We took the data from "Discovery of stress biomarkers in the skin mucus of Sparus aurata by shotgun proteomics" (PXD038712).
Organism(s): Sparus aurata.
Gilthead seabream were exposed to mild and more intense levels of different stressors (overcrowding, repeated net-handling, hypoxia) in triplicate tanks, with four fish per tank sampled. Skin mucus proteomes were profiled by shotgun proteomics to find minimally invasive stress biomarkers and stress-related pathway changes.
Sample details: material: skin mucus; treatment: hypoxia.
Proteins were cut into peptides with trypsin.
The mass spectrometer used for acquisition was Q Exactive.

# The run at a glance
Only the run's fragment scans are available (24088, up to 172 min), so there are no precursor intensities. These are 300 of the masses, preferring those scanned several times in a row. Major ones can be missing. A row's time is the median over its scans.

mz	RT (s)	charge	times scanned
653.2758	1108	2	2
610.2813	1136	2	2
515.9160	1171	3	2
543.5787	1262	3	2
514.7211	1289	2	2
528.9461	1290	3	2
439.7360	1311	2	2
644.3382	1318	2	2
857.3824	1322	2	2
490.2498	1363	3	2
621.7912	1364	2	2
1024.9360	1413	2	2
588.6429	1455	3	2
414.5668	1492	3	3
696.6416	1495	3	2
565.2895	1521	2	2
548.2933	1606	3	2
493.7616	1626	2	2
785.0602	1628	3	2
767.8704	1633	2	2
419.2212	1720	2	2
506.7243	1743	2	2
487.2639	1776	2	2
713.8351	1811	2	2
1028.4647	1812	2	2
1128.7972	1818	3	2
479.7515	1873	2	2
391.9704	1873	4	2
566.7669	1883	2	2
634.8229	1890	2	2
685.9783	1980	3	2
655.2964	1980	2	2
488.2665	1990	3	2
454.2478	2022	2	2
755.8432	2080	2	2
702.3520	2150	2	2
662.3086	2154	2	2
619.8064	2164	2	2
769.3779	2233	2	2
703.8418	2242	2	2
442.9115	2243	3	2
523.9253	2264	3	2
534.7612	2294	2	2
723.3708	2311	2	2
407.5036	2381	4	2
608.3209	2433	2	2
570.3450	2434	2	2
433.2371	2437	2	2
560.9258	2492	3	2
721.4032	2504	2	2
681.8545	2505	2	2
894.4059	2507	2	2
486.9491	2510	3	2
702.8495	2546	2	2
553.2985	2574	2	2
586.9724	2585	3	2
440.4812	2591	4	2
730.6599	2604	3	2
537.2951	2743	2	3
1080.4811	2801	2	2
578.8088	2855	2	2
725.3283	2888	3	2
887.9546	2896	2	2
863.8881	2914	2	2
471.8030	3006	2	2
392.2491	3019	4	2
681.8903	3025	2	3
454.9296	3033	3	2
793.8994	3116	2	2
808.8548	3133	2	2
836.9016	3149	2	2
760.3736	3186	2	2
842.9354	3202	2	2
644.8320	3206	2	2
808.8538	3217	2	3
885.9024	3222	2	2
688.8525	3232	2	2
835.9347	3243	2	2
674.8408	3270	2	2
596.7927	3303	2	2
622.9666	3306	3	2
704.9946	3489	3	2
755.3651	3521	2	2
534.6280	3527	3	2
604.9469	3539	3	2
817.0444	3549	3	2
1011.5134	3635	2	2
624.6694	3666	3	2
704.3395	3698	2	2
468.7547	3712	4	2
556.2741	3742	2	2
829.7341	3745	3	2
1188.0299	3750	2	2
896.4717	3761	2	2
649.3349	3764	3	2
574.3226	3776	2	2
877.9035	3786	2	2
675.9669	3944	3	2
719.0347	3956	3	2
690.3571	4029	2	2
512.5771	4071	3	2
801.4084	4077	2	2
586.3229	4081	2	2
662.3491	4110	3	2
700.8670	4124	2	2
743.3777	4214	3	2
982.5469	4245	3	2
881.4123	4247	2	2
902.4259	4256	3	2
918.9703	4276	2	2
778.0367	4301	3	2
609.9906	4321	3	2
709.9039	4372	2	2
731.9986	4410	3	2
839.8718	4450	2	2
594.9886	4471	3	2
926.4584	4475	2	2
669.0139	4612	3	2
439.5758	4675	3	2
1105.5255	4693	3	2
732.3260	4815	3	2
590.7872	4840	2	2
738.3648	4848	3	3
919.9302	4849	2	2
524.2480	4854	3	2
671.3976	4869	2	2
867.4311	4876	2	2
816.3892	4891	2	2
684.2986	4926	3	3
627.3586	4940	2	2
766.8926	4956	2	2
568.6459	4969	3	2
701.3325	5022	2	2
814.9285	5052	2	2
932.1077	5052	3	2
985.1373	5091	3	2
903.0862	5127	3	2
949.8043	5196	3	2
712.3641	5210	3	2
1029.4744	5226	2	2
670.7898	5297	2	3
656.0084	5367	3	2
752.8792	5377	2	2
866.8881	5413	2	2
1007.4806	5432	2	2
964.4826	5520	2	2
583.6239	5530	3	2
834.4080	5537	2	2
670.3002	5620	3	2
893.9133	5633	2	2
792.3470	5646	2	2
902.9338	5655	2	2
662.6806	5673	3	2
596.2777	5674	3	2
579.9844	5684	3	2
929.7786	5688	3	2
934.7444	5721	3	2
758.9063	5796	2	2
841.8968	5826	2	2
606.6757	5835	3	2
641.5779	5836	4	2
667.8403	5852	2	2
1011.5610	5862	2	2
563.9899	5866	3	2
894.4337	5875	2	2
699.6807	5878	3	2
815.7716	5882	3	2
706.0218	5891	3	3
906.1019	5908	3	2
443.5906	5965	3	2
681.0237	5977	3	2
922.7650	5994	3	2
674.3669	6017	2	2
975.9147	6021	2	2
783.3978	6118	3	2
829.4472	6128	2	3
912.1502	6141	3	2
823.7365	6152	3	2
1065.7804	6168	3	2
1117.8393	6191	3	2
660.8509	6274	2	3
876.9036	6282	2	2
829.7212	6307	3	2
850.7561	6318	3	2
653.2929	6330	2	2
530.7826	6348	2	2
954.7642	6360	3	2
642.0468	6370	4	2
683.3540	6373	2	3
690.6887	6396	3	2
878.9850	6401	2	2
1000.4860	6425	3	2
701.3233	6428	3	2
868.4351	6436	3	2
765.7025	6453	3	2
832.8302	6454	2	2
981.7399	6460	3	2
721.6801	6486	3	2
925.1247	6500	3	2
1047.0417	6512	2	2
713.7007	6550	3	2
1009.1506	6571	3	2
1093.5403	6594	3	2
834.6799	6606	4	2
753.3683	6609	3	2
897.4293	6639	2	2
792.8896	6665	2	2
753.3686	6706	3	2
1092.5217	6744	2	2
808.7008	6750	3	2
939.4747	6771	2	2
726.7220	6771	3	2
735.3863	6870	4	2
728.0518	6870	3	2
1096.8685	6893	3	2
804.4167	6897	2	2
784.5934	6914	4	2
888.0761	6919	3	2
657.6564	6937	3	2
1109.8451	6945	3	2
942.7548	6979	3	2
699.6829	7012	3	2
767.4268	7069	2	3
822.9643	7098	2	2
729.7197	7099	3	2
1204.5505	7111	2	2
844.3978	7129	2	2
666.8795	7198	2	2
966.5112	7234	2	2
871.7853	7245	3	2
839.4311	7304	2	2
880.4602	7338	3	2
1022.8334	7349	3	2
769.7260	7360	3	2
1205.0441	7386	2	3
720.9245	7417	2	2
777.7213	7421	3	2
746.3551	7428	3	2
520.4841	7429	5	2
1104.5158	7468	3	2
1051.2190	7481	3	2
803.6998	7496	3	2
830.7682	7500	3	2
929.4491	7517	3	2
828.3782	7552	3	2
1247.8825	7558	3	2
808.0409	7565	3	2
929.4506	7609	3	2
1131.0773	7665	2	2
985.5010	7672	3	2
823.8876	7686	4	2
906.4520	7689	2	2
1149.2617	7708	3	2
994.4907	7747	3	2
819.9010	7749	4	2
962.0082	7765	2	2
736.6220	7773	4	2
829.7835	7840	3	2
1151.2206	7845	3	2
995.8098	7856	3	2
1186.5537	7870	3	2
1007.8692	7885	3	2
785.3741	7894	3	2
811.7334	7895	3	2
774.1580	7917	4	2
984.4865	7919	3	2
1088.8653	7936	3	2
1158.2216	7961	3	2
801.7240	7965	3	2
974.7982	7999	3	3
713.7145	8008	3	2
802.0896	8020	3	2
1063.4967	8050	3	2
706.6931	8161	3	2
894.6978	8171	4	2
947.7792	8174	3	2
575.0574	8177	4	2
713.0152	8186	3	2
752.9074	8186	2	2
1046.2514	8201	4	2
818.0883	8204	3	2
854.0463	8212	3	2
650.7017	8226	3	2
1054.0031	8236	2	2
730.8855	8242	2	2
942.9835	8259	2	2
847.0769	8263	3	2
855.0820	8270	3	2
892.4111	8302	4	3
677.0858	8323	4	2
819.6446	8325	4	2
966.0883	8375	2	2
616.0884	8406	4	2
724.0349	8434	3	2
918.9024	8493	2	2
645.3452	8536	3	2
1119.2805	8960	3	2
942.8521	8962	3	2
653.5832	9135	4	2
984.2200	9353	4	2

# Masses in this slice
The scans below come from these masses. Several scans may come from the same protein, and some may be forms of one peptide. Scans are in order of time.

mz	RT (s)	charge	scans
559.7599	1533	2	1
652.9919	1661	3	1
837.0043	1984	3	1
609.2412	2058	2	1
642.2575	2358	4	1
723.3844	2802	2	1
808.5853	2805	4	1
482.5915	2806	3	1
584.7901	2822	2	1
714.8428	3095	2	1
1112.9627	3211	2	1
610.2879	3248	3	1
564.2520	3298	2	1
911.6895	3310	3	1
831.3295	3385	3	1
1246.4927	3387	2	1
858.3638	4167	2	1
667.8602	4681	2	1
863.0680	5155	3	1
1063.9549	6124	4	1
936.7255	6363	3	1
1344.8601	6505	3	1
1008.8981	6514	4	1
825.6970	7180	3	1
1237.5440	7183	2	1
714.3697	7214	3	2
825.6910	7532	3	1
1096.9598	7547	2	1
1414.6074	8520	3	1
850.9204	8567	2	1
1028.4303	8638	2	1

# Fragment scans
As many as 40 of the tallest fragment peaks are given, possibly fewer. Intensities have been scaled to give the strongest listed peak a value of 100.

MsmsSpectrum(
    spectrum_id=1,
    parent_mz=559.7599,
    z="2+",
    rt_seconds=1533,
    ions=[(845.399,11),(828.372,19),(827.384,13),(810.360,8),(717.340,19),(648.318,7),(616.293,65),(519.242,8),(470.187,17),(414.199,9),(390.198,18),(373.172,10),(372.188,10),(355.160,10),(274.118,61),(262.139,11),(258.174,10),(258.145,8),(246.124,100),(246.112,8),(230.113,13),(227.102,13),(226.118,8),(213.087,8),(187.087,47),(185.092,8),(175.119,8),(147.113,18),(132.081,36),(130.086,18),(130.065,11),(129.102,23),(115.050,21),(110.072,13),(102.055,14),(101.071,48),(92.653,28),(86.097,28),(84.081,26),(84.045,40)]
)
Assignments:
147.113 y1
262.139 y2
390.198 y3
519.242 y4
616.293 y5
717.340 y6
845.399 y7
274.118 b2
129.102 y1-H2O
130.086 y1-NH3
372.188 y3-H2O
373.172 y3-NH3
827.384 y7-H2O
828.372 y7-NH3
414.199 y7-H2O++
246.124 a2
227.102 internal PE
230.113 internal QT
355.160 internal PEQ
470.187 internal PEQD
84.045 immonium E-H2O
84.081 immonium K-NH3
101.071 immonium Q
102.055 immonium E
Potential peptides:
1) SWQTPEQDK	99%
From: Fc gamma binding protein (FCGBP, A0A671TVG4)

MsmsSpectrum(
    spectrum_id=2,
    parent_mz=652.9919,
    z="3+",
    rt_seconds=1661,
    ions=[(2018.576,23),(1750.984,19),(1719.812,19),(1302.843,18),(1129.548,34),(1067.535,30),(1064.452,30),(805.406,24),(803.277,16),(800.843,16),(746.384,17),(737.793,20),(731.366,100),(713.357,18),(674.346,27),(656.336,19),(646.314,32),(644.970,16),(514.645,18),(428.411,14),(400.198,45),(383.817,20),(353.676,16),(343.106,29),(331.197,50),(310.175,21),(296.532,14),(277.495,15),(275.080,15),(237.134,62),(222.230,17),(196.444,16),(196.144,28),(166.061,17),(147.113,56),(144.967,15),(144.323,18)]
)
Assignments:
147.113 y1
646.314 y5
1129.548 y10
674.346 b6
731.366 b7
713.357 b7-H2O
Potential peptides:
1) TSRLTDGPPDATVDQQQK	90%
From: Advillin (AVIL, A0A671YD41)

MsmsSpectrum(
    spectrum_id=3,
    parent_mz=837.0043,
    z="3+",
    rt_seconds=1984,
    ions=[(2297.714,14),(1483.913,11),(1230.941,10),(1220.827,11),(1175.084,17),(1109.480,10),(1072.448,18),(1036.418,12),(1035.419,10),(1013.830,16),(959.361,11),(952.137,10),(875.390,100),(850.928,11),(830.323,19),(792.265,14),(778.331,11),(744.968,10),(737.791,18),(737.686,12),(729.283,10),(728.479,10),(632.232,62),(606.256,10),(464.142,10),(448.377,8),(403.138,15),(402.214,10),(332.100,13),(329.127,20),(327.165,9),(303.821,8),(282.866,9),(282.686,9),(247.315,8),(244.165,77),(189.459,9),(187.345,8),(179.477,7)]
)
Assignments:
244.165 y2
606.256 y5
778.331 y7
875.390 y8
1035.419 y9
329.127 b3
830.323 b7
959.361 b8
1072.448 b9
737.791 b13++
729.283 b13-NH3++
332.100 internal C[Carbamidomethyl]GN
403.138 internal C[Carbamidomethyl]GNA
464.142 internal TC[Carbamidomethyl]SD
632.232 internal PATC[Carbamidomethyl]SD
1036.418 y9 iso1
Potential peptides:
1) C[Carbamidomethyl]PANSHYELC[Carbamidomethyl]GNAC[Carbamidomethyl]PATC[Carbamidomethyl]SDPK	90%
From: Fc gamma binding protein (FCGBP, A0A671TVG4)

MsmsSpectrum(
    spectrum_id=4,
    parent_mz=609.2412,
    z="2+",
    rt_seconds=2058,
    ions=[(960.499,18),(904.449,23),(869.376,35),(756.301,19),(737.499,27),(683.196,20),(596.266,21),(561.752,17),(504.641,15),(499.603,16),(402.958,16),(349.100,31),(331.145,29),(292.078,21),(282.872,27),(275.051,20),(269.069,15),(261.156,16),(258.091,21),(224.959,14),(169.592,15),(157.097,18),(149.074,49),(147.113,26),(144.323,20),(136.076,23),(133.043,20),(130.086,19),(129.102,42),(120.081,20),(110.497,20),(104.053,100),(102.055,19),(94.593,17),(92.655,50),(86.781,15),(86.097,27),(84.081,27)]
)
Assignments:
147.113 y1
261.156 y2
596.266 y5
756.301 y6
869.376 y7
292.078 b2
349.100 b3
129.102 y1-H2O
130.086 y1-NH3
331.145 internal C[Carbamidomethyl]GL
84.081 immonium K-NH3
86.097 immonium L/I
104.053 immonium M
133.043 immonium C(cam)
136.076 immonium Y
Potential peptides:
1) MC[Carbamidomethyl]GLC[Carbamidomethyl]GDYNK	99%
From: Fc gamma binding protein (FCGBP, A0A671TVG4)

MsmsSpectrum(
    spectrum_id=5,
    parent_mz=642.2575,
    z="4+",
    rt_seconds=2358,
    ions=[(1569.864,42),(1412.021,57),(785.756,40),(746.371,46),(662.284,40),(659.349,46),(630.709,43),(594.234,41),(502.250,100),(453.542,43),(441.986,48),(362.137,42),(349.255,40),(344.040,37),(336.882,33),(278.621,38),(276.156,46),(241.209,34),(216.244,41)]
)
Assignments:
276.156 y2
502.250 y4
746.371 y6
Potential peptides:
1) HSHYEDC[Carbamidomethyl]ASPC[Carbamidomethyl]QTSC[Carbamidomethyl]PFPEEK	60%
2) other	40%
From: Fc gamma binding protein (FCGBP, A0A671TVG4), if the peptide is right

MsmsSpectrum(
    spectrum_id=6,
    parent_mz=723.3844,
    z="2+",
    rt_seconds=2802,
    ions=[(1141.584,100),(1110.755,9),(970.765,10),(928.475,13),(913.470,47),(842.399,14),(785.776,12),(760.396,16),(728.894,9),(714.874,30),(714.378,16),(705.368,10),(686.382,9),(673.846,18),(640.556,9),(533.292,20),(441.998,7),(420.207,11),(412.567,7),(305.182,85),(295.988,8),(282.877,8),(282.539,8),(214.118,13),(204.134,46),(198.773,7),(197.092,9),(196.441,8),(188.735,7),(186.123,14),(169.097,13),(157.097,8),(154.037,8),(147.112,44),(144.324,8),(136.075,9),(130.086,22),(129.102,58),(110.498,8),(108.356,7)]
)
Assignments:
147.112 y1
204.134 y2
305.182 y3
420.207 y4
533.292 y5
673.846 y12++
214.118 b2
913.470 b8
1141.584 b10
129.102 y1-H2O
130.086 y1-NH3
197.092 b2-NH3
186.123 a2
714.378 prec-H2O++
714.874 prec-NH3++
Potential peptides:
1) VNDTVRIDLDTGK	99%
From: 40S ribosomal protein S4 (RPS4Y2, A0A671VF40)

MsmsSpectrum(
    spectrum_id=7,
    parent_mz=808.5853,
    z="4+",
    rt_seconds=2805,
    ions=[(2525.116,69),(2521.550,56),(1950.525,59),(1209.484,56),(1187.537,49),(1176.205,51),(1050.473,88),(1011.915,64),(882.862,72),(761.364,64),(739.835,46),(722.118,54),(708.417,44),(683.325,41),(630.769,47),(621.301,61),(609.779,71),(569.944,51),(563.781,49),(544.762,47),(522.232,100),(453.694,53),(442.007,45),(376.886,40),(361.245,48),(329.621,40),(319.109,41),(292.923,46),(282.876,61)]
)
Assignments:
522.232 y4
621.301 y5
1209.484 y11
761.364 b6
544.762 b9++
1011.915 b16++
Potential peptides:
1) RGERFDPETEC[Carbamidomethyl]QEEC[Carbamidomethyl]VC[Carbamidomethyl]GENGAVSC[Carbamidomethyl]QK	60%
2) other	40%
From: Fc gamma binding protein (FCGBP, A0A671TVG4), if the peptide is right

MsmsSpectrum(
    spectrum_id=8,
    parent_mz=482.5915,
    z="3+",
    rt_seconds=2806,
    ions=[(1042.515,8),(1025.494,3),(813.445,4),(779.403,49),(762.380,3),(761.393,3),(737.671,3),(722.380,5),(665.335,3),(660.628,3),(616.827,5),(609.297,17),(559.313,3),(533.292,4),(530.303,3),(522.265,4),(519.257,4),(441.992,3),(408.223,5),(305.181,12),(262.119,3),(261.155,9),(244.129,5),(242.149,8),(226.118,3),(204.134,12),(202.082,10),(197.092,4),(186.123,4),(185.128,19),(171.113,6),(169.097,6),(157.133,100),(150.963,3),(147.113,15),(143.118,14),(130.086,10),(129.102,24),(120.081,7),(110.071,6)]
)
The same neutral mass as scan 6, at another charge and at about the same time. Recurring here: scan 6's y1, y2, y3 and y5.
Assignments:
147.113 y1
204.134 y2
305.181 y3
533.292 y5
559.313 y10++
616.827 y11++
129.102 y1-H2O
130.086 y1-NH3
665.335 y12-NH3++
197.092 b2-NH3
186.123 a2
Potential peptides:
1) VNDTVRIDLDTGK	99%
From: 40S ribosomal protein S4 (RPS4Y2, A0A671VF40)

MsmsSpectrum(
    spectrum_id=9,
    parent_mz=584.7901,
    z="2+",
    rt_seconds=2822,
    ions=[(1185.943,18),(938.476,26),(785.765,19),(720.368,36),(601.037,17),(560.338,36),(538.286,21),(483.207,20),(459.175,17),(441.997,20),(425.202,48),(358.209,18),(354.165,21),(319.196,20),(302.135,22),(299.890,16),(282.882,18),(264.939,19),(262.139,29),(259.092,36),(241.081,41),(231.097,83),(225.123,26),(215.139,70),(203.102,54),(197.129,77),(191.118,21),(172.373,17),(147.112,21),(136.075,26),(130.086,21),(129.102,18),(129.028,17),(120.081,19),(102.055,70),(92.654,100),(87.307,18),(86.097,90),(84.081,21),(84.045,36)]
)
Assignments:
147.112 y1
319.196 y3
560.338 y6
720.368 y7
938.476 y9
231.097 b2
302.135 b3
129.102 y1-H2O
130.086 y1-NH3
203.102 a2
84.045 immonium E-H2O
84.081 immonium K-NH3
86.097 immonium L/I
102.055 immonium E
120.081 immonium F
Potential peptides:
1) TEAFC[Carbamidomethyl]GALTAK	90%
From: Fc gamma binding protein (FCGBP, A0A671TVG4)

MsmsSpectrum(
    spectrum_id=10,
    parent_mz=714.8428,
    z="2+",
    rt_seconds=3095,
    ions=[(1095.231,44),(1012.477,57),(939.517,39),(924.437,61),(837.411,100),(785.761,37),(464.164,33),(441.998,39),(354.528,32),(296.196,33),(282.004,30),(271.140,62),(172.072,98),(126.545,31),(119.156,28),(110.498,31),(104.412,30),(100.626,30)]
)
Assignments:
837.411 y9
924.437 y10
172.072 b2
271.140 b3
Potential peptides:
1) GNVFSSPGSGGSTFK	90%
From: Caldesmon 1b (A0A671WYI9)

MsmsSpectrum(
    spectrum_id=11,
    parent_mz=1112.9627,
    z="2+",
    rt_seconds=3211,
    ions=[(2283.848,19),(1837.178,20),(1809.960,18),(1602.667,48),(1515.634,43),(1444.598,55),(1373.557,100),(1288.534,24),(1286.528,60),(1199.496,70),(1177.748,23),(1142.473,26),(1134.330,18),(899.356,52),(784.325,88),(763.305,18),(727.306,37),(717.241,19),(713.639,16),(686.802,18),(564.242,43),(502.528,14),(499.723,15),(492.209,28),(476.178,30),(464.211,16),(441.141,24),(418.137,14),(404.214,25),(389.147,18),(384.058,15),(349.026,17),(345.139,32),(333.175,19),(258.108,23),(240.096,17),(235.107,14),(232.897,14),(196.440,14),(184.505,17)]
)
Assignments:
333.175 y3
404.214 y4
564.242 y5
727.306 y6
784.325 y7
899.356 y8
1142.473 y11
1199.496 y12
1286.528 y13
1373.557 y14
1444.598 y15
1515.634 y16
1602.667 y17
235.107 b2
492.209 b4
763.305 b7-H2O
464.211 a4
240.096 internal QE-H2O
258.108 internal QE
345.139 internal SQE
389.147 internal QEM
418.137 internal C[Carbamidomethyl]AGE
476.178 internal SQEM
Potential peptides:
1) FSQEMSAASSGGSVDGYC[Carbamidomethyl]AGEK	99%
From: Pyridoxal-dependent decarboxylase domain-containing protein 1 (PDXDC1, A0A671V460)

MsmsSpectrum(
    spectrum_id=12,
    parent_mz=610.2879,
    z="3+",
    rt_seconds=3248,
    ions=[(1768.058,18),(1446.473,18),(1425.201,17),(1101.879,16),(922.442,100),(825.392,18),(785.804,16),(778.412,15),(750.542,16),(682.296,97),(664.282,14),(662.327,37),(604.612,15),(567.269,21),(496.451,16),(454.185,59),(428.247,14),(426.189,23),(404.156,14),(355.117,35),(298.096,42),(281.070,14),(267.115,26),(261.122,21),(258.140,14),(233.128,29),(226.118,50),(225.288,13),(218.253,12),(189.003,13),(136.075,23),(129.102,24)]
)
Assignments:
662.327 y5
825.392 y6
922.442 y7
298.096 b2
355.117 b3
454.185 b4
567.269 b5
682.296 b6
129.102 y1-H2O
404.156 y3-NH3
664.282 b6-H2O
426.189 a4
604.612 prec-NH3+++
226.118 internal PQ
233.128 internal PY-CO
261.122 internal PY
136.075 immonium Y
Potential peptides:
1) C[Carbamidomethyl]HGVIDPQPYLQNC[Carbamidomethyl]K	99%
From: Fc gamma binding protein (FCGBP, A0A671TVG4)

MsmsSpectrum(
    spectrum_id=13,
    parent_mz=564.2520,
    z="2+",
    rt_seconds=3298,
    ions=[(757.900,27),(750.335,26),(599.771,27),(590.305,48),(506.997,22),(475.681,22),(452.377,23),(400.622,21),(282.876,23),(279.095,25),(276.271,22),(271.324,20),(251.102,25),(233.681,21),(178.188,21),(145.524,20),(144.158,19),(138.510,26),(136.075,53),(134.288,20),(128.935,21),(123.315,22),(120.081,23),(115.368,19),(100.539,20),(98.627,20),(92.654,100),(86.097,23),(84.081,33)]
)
Assignments:
590.305 y6
750.335 y7
279.095 b2
251.102 a2
86.097 immonium L/I
136.075 immonium Y
Potential peptides:
1) YDVC[Carbamidomethyl]MGGGLR	90%
From: Fc gamma binding protein (FCGBP, A0A671TVG4)

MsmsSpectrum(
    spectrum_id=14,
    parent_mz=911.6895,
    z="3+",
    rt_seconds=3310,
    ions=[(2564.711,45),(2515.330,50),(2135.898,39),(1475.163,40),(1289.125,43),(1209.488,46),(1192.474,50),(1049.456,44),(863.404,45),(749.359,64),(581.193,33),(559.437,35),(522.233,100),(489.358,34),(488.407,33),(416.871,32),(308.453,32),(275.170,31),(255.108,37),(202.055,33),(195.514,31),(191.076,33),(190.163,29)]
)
Assignments:
275.170 y2
522.233 y4
749.359 y7
863.404 y8
1049.456 y10
1209.488 y11
1192.474 y11-NH3
Potential peptides:
1) FDPETEC[Carbamidomethyl]QEEC[Carbamidomethyl]VC[Carbamidomethyl]GENGAVSC[Carbamidomethyl]QK	90%
From: Fc gamma binding protein (FCGBP, A0A671TVG4)

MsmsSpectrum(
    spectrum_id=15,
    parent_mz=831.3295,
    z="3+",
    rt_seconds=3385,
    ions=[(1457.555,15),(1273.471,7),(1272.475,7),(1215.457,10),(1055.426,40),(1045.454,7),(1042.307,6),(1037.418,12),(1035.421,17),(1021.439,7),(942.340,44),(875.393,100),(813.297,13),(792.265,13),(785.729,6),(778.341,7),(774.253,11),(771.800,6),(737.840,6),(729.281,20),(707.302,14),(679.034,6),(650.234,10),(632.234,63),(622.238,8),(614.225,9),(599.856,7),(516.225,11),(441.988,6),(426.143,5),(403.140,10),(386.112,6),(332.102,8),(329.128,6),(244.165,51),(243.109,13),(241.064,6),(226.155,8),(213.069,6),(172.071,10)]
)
Against scan 3, this peptide measures about 17.02 Da lighter. The peaks in common include scan 3's y2, y7, y8 and y9. Shifted by that mass, divided by the ion's charge: that scan's b7 to 813.297, b8 to 942.340, b9 to 1055.426, b13++ to 729.281.
Assignments:
244.165 y2
707.302 y6
778.341 y7
875.393 y8
1035.421 y9
241.064 b2
426.143 b4
650.234 b6
813.297 b7
942.340 b8
1055.426 b9
1215.457 b10
1272.475 b11
1457.555 b13
729.281 b13++
226.155 y2-H2O
1037.418 b9-H2O
213.069 a2
622.238 a6
172.071 internal GN
243.109 internal GNA
329.128 internal AC[Carbamidomethyl]P
332.102 internal C[Carbamidomethyl]GN
403.140 internal C[Carbamidomethyl]GNA
632.234 internal PATC[Carbamidomethyl]SD
1273.471 b11 iso1
Potential peptides:
1) C[Pyro-carbamidomethyl]PANSHYELC[Carbamidomethyl]GNAC[Carbamidomethyl]PATC[Carbamidomethyl]SDPK	75%
2) other	25%
From: Fc gamma binding protein (FCGBP, A0A671TVG4), if the peptide is right

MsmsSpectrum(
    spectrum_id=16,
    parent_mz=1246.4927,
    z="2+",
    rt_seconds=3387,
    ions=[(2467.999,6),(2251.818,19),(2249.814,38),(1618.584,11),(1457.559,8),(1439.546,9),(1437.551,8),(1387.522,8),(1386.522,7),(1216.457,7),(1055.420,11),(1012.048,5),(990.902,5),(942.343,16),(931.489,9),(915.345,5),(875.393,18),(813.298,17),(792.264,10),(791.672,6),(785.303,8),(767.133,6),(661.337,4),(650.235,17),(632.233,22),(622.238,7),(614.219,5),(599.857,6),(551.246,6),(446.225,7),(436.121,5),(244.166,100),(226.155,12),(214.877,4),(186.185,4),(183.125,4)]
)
Assignments:
244.166 y2
446.225 y4
875.393 y8
1437.551 y13
650.235 b6
813.298 b7
942.343 b8
1055.420 b9
1386.522 b12
1457.559 b13
226.155 y2-H2O
1439.546 b13-H2O
622.238 a6
785.303 a7
632.233 internal PATC[Carbamidomethyl]SD
1387.522 b12 iso1
Potential peptides:
1) C[Carbamidomethyl]PAN[Ammonia-loss]SHYELC[Carbamidomethyl]GNAC[Carbamidomethyl]PATC[Carbamidomethyl]SDPK	35%
2) other	65%
From: Fc gamma binding protein (FCGBP, A0A671TVG4), if the peptide is right

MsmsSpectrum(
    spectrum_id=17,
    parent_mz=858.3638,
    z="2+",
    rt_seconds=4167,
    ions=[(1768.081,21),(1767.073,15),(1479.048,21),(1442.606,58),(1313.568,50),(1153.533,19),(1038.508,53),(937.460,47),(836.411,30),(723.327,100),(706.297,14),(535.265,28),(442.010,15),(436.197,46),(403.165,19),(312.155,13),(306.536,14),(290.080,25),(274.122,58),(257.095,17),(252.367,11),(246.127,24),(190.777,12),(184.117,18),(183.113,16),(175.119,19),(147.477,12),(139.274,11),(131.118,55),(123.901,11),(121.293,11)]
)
Assignments:
175.119 y1
436.197 y3
535.265 y4
723.327 y6
836.411 y7
937.460 y8
1038.508 y9
1153.533 y10
1313.568 y11
1442.606 y12
274.122 b2
403.165 b3
706.297 y6-NH3
246.127 a2
290.080 internal C[Carbamidomethyl]E
Potential peptides:
1) LC[Carbamidomethyl]EC[Carbamidomethyl]DTTLGMVTC[Carbamidomethyl]R	99%
From: Fc gamma binding protein (FCGBP, A0A671TVG4)

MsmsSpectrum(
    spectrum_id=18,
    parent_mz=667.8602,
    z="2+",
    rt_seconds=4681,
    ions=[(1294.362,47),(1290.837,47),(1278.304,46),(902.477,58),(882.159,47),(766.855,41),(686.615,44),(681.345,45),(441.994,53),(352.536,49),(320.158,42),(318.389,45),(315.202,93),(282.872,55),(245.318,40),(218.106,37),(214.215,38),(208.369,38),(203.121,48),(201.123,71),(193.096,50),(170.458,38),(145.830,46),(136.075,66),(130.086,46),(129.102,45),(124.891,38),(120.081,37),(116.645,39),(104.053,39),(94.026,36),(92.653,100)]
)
Assignments:
315.202 y3
902.477 y9
320.158 b3
129.102 y1-H2O
130.086 y1-NH3
201.123 y2-NH3
193.096 a2
136.075 immonium Y
Potential peptides:
1) GYVLSAGVC[Carbamidomethyl]IPAK	90%
From: Fc gamma binding protein (FCGBP, A0A671TVG4)

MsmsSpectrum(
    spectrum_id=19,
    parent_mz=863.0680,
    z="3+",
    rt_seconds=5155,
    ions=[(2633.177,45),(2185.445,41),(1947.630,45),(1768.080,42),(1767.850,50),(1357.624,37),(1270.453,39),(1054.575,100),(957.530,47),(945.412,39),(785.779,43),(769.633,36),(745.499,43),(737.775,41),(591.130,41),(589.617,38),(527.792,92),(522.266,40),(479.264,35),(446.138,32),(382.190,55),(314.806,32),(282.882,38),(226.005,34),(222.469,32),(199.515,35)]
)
Assignments:
957.530 y8
479.264 y8++
1054.575 y9
527.792 y9++
382.190 b3
945.412 b8
Potential peptides:
1) MLHYGDVEEDTENPPIETLQEK	60%
2) other	40%
From: Engulfment and cell motility 3 (ELMO3, A0A671UVL0), if the peptide is right

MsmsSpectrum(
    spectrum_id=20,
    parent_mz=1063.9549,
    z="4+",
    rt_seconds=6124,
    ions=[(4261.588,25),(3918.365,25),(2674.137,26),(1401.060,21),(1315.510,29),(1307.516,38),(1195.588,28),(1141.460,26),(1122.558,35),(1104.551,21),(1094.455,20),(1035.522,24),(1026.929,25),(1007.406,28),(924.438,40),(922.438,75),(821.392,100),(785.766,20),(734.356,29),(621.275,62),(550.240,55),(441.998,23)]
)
Assignments:
550.240 y4
621.275 y5
734.356 y6
821.392 y7
922.438 y8
1035.522 y9
1122.558 y10
1007.406 b8
1141.460 b19++
1315.510 b22++
1104.551 y10-H2O
Potential peptides:
1) RADFC[Carbamidomethyl]PMEC[Carbamidomethyl]PANSHYTLC[Carbamidomethyl]ATSC[Carbamidomethyl]PATC[Carbamidomethyl]ASLTSLATC[Carbamidomethyl]NR with an M+1 precursor	90%
From: Fc gamma binding protein (FCGBP, A0A671TVG4)

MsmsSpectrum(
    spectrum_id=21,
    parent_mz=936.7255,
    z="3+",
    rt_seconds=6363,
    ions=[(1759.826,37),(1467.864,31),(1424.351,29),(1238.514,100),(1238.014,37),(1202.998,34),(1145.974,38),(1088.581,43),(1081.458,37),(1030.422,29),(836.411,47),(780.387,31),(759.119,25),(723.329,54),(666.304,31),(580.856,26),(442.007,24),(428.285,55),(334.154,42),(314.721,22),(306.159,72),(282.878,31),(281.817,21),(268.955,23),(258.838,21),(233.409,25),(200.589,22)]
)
Assignments:
666.304 y5
723.329 y6
836.411 y7
1238.014 y21++
334.154 b2
306.159 a2
1238.514 y21++ iso1
Potential peptides:
1) FWADEAC[Carbamidomethyl]GRLC[Carbamidomethyl]EC[Carbamidomethyl]DTTLGMVTC[Carbamidomethyl]R	60%
2) other	40%
From: Fc gamma binding protein (FCGBP, A0A671TVG4), if the peptide is right

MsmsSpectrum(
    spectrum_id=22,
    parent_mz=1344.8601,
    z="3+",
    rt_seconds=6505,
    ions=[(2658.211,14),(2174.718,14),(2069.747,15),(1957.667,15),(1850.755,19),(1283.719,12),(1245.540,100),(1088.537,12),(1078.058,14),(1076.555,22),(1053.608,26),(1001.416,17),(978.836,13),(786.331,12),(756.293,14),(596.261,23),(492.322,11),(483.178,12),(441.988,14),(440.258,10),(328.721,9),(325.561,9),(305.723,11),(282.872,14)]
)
Assignments:
786.331 y6
1001.416 y8
1245.540 y10
1850.755 y16
483.178 b4
596.261 b5
756.293 b6
978.836 b16++
2069.747 b17
Potential peptides:
1) HC[Carbamidomethyl]NALC[Carbamidomethyl]EESC[Carbamidomethyl]AC[Carbamidomethyl]DEGYILSGDSC[Carbamidomethyl]VPFSQC[Carbamidomethyl]GC[Carbamidomethyl]VYK	90%
From: Fc gamma binding protein (FCGBP, A0A671TVG4)

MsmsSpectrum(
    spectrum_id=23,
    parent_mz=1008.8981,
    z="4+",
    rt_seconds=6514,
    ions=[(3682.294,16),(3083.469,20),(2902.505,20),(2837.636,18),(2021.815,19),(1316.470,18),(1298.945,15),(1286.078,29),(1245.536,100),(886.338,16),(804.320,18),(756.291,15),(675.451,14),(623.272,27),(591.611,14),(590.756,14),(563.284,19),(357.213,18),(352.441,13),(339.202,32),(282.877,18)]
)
Assignments:
1245.536 y10
623.272 y10++
756.291 b6
Potential peptides:
1) HC[Carbamidomethyl]NALC[Carbamidomethyl]EESC[Carbamidomethyl]AC[Carbamidomethyl]DEGYILSGDSC[Carbamidomethyl]VPFSQC[Carbamidomethyl]GC[Carbamidomethyl]VYK	60%
2) other	40%
From: Fc gamma binding protein (FCGBP, A0A671TVG4), if the peptide is right

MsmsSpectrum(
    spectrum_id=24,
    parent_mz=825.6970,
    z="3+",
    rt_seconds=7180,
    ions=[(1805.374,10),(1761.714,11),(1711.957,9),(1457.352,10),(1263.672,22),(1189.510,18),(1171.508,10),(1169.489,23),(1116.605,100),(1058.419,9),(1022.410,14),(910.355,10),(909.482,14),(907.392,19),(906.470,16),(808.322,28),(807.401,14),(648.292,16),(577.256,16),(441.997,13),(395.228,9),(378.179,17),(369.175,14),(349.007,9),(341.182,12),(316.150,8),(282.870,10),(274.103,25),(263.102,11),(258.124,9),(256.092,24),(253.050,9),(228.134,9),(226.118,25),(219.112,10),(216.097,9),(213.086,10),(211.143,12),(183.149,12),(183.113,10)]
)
Assignments:
577.256 y6
648.292 y7
808.322 y8
907.392 y9
1022.410 y10
1169.489 y11
1761.714 y16
228.134 b2
Potential peptides:
1) LNPQPYFADC[Carbamidomethyl]VFDVC[Carbamidomethyl]ASNGDGK with an M+1 precursor	90%
From: Fc gamma binding protein (FCGBP, A0A671TVG4)

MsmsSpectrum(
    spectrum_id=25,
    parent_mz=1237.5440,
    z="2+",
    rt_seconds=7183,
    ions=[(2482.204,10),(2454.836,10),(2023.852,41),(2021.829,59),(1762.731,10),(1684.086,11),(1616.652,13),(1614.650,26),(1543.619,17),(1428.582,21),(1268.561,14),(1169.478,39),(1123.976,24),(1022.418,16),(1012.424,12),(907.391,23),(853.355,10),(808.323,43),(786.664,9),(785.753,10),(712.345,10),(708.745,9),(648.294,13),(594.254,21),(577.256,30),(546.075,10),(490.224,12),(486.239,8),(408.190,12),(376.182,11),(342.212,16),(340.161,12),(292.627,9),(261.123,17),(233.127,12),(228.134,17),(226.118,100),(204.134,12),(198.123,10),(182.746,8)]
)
Assignments:
204.134 y2
376.182 y4
490.224 y5
577.256 y6
648.294 y7
808.323 y8
907.391 y9
1022.418 y10
1169.478 y11
1268.561 y12
1428.582 y13
1543.619 y14
1614.650 y15
2021.829 y18
1123.976 y20++
228.134 b2
198.123 internal PQ-CO
226.118 internal PQ
233.127 internal PY-CO
261.123 internal PY
340.161 internal NPQ
408.190 internal PYF
594.254 internal PYFAD
Potential peptides:
1) LNPQPYFADC[Carbamidomethyl]VFDVC[Carbamidomethyl]ASNGDGK	99%
From: Fc gamma binding protein (FCGBP, A0A671TVG4)

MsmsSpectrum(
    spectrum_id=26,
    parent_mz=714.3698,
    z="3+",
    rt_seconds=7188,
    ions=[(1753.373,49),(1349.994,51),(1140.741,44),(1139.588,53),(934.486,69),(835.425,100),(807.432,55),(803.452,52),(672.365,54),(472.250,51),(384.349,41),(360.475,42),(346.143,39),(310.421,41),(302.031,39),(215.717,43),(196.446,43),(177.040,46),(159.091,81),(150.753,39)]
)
Assignments:
803.452 y7
934.486 y8
472.250 b4
672.365 b6
835.425 b7
807.432 a7
346.143 internal MDV
Potential peptides:
1) VRTDVTYPAGFMDVISIEK	90%
From: 40S ribosomal protein S4 (RPS4Y2, A0A671VF40)

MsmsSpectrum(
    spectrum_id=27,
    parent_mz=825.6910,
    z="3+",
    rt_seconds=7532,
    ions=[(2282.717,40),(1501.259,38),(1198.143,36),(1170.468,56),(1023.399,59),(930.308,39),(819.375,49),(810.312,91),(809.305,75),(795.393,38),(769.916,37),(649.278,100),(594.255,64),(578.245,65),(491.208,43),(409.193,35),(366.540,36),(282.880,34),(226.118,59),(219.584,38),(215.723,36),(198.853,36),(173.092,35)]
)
Relative to scan 25, the neutral mass is about 0.98 Da heavier. Shifted by that mass: that scan's y5 to 491.208, y6 to 578.245, y7 to 649.278, y8 to 809.305, y10 to 1023.399.
Assignments:
491.208 y5
578.245 y6
649.278 y7
809.305 y8
1023.399 y10
1170.468 y11
594.255 internal PYFAD
Potential peptides:
1) LNPQPYFADC[Carbamidomethyl]VFDVC[Carbamidomethyl]ASN[Deamidated]GDGK	80%
2) other	20%
From: Fc gamma binding protein (FCGBP, A0A671TVG4), if the peptide is right

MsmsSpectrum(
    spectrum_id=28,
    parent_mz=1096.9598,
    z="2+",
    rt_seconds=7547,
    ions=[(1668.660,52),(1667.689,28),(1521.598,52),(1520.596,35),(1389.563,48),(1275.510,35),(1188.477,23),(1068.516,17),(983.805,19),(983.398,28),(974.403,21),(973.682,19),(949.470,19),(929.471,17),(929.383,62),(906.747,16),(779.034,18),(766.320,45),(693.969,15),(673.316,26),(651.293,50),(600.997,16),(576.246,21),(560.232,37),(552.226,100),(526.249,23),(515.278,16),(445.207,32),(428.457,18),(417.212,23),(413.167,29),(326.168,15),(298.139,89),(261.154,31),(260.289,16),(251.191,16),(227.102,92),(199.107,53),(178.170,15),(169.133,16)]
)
Assignments:
261.154 y2
552.226 y4
651.293 y5
766.320 y6
929.383 y7
1188.477 y9
1275.510 y10
1389.563 y11
1520.596 y12
326.168 b3
526.249 b5
673.316 b6
199.107 internal PE-CO
227.102 internal PE
298.139 internal PEA
413.167 internal DPEA
445.207 internal PEAF
576.246 internal PEAFM
1521.598 y12 iso1
Potential peptides:
1) LDPEAFMNSC[Carbamidomethyl]VYDVC[Carbamidomethyl]MNK	99%
From: Fc gamma binding protein (FCGBP, A0A671TVG4)

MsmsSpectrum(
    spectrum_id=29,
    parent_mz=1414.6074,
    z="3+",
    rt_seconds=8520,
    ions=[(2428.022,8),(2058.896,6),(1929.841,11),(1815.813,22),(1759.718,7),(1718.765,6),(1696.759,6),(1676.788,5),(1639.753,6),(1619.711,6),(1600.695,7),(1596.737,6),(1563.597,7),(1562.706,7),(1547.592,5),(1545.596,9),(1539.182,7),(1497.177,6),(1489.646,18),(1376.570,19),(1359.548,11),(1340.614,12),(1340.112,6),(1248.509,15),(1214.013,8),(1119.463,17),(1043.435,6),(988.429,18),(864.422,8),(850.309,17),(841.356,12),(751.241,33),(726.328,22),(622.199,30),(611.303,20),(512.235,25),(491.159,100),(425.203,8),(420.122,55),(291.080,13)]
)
Assignments:
425.203 y3
512.235 y4
611.303 y5
726.328 y6
841.356 y7
988.429 y8
1119.463 y9
1248.509 y10
1376.570 y11
1489.646 y12
1718.765 y14
1815.813 y15
1929.841 y16
2058.896 y17
1340.112 y23++
1539.182 y27++
1696.759 y30++
291.080 b2
420.122 b3
491.159 b4
622.199 b5
751.241 b6
850.309 b7
1563.597 b14
1759.718 b16
1214.013 b22++
1359.548 y11-NH3
1600.695 y13-NH3
1545.596 b14-H2O
1340.614 y23++ iso1
Potential peptides:
1) C[Pyro-carbamidomethyl]FEAMEVDSLSSSHPVSTHVENPTQIQEMFDDVSYDK	75%
2) other	25%
From: Aminopeptidase (ERAP1, A0A671WWM2), if the peptide is right

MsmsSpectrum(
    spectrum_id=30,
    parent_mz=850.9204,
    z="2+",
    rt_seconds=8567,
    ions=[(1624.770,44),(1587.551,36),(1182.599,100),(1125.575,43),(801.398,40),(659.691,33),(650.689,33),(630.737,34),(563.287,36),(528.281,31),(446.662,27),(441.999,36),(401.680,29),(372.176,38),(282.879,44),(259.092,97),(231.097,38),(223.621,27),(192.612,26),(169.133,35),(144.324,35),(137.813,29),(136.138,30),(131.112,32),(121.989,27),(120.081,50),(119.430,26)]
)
Assignments:
528.281 y4
801.398 y6
1125.575 y9
563.287 y9++
1182.599 y10
259.092 b2
372.176 b3
231.097 a2
120.081 immonium F
Potential peptides:
1) EEIFGPVQC[Carbamidomethyl]IFSFK	90%
From: Aldehyde dehydrogenase 1 family, member A3 (ALDH1A3, A0A671V356)

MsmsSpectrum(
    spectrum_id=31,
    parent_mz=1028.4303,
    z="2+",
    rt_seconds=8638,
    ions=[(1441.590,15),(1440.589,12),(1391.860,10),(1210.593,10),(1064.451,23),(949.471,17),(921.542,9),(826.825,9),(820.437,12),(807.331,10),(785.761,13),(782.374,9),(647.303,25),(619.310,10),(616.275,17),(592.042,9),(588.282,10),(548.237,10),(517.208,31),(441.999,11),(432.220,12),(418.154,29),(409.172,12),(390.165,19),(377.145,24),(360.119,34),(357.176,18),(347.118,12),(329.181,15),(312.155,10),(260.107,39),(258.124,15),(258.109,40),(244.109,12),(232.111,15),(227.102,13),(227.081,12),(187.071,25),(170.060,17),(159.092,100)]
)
Assignments:
377.145 y3
1440.589 y12
187.071 b2
258.109 b3
357.176 b4
517.208 b5
616.275 b6
329.181 a4
588.282 a6
390.165 internal PEY
418.154 internal C[Carbamidomethyl]WA
548.237 internal PEYTG
647.303 internal PEYTGV
159.092 immonium W
1441.590 y12 iso1
Potential peptides:
1) GEAVC[Carbamidomethyl]VPEYTGVC[Carbamidomethyl]WAWGD	80%
2) other	20%
From: Fc gamma binding protein (FCGBP, A0A671TVG4), if the peptide is right

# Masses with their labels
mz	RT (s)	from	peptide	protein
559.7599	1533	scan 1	SWQTPEQDK	FCGBP
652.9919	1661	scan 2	TSRLTDGPPDATVDQQQK	AVIL
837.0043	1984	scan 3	C[Carbamidomethyl]PANSHYELC[Carbamidomethyl]GNAC[Carbamidomethyl]PATC[Carbamidomethyl]SDPK	FCGBP
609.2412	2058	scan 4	MC[Carbamidomethyl]GLC[Carbamidomethyl]GDYNK	FCGBP
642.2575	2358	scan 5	HSHYEDC[Carbamidomethyl]ASPC[Carbamidomethyl]QTSC[Carbamidomethyl]PFPEEK (uncertain)	FCGBP, if the peptide is right
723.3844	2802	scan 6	VNDTVRIDLDTGK	RPS4Y2
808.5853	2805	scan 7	RGERFDPETEC[Carbamidomethyl]QEEC[Carbamidomethyl]VC[Carbamidomethyl]GENGAVSC[Carbamidomethyl]QK (uncertain)	FCGBP, if the peptide is right
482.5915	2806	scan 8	VNDTVRIDLDTGK	RPS4Y2
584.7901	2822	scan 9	TEAFC[Carbamidomethyl]GALTAK	FCGBP
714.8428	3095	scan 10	GNVFSSPGSGGSTFK	Caldesmon 1b (A0A671WYI9)
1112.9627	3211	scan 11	FSQEMSAASSGGSVDGYC[Carbamidomethyl]AGEK	PDXDC1
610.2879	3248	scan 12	C[Carbamidomethyl]HGVIDPQPYLQNC[Carbamidomethyl]K	FCGBP
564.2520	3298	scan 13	YDVC[Carbamidomethyl]MGGGLR	FCGBP
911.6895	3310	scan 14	FDPETEC[Carbamidomethyl]QEEC[Carbamidomethyl]VC[Carbamidomethyl]GENGAVSC[Carbamidomethyl]QK	FCGBP
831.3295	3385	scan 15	C[Pyro-carbamidomethyl]PANSHYELC[Carbamidomethyl]GNAC[Carbamidomethyl]PATC[Carbamidomethyl]SDPK (uncertain)	FCGBP, if the peptide is right
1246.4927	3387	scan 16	C[Carbamidomethyl]PAN[Ammonia-loss]SHYELC[Carbamidomethyl]GNAC[Carbamidomethyl]PATC[Carbamidomethyl]SDPK (only a guess)	FCGBP, if the peptide is right
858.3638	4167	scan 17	LC[Carbamidomethyl]EC[Carbamidomethyl]DTTLGMVTC[Carbamidomethyl]R	FCGBP
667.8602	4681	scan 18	GYVLSAGVC[Carbamidomethyl]IPAK	FCGBP
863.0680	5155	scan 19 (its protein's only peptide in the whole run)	MLHYGDVEEDTENPPIETLQEK (uncertain)	ELMO3, if the peptide is right (rests on one peptide)
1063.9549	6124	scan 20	RADFC[Carbamidomethyl]PMEC[Carbamidomethyl]PANSHYTLC[Carbamidomethyl]ATSC[Carbamidomethyl]PATC[Carbamidomethyl]ASLTSLATC[Carbamidomethyl]NR with an M+1 precursor	FCGBP
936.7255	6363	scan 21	FWADEAC[Carbamidomethyl]GRLC[Carbamidomethyl]EC[Carbamidomethyl]DTTLGMVTC[Carbamidomethyl]R (uncertain)	FCGBP, if the peptide is right
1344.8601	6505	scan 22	HC[Carbamidomethyl]NALC[Carbamidomethyl]EESC[Carbamidomethyl]AC[Carbamidomethyl]DEGYILSGDSC[Carbamidomethyl]VPFSQC[Carbamidomethyl]GC[Carbamidomethyl]VYK	FCGBP
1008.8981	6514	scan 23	HC[Carbamidomethyl]NALC[Carbamidomethyl]EESC[Carbamidomethyl]AC[Carbamidomethyl]DEGYILSGDSC[Carbamidomethyl]VPFSQC[Carbamidomethyl]GC[Carbamidomethyl]VYK (uncertain)	FCGBP, if the peptide is right
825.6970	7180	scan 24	LNPQPYFADC[Carbamidomethyl]VFDVC[Carbamidomethyl]ASNGDGK with an M+1 precursor	FCGBP
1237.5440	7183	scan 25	LNPQPYFADC[Carbamidomethyl]VFDVC[Carbamidomethyl]ASNGDGK	FCGBP
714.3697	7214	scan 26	VRTDVTYPAGFMDVISIEK	RPS4Y2
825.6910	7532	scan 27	LNPQPYFADC[Carbamidomethyl]VFDVC[Carbamidomethyl]ASN[Deamidated]GDGK (uncertain)	FCGBP, if the peptide is right
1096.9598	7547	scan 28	LDPEAFMNSC[Carbamidomethyl]VYDVC[Carbamidomethyl]MNK	FCGBP
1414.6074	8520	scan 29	C[Pyro-carbamidomethyl]FEAMEVDSLSSSHPVSTHVENPTQIQEMFDDVSYDK (uncertain)	ERAP1, if the peptide is right
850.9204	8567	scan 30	EEIFGPVQC[Carbamidomethyl]IFSFK	ALDH1A3
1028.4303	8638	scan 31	GEAVC[Carbamidomethyl]VPEYTGVC[Carbamidomethyl]WAWGD (uncertain)	FCGBP, if the peptide is right

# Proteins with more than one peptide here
- Scans 1, 3, 4, 9, 12, 13, 14, 17, 18, 20, 22, 24, 25 and 28: 13 peptides of Fc gamma binding protein (FCGBP, A0A671TVG4). These scans cover residues 645-669, 703-724, 1105-1138, 1417-1438, 1779-1787, 1812-1822, 1834-1851, 1927-1939, 1965-1978, 2267-2303, 2343-2365 and 2525-2534 of its 2948 residues. Scans 5, 7, 15, 16, 21, 23, 27 and 31 may belong here too.
- Scans 6, 8 and 26: 2 peptides of 40S ribosomal protein S4 (RPS4Y2, A0A671VF40). These scans cover residues 76-94 and 156-168 of its 263 residues.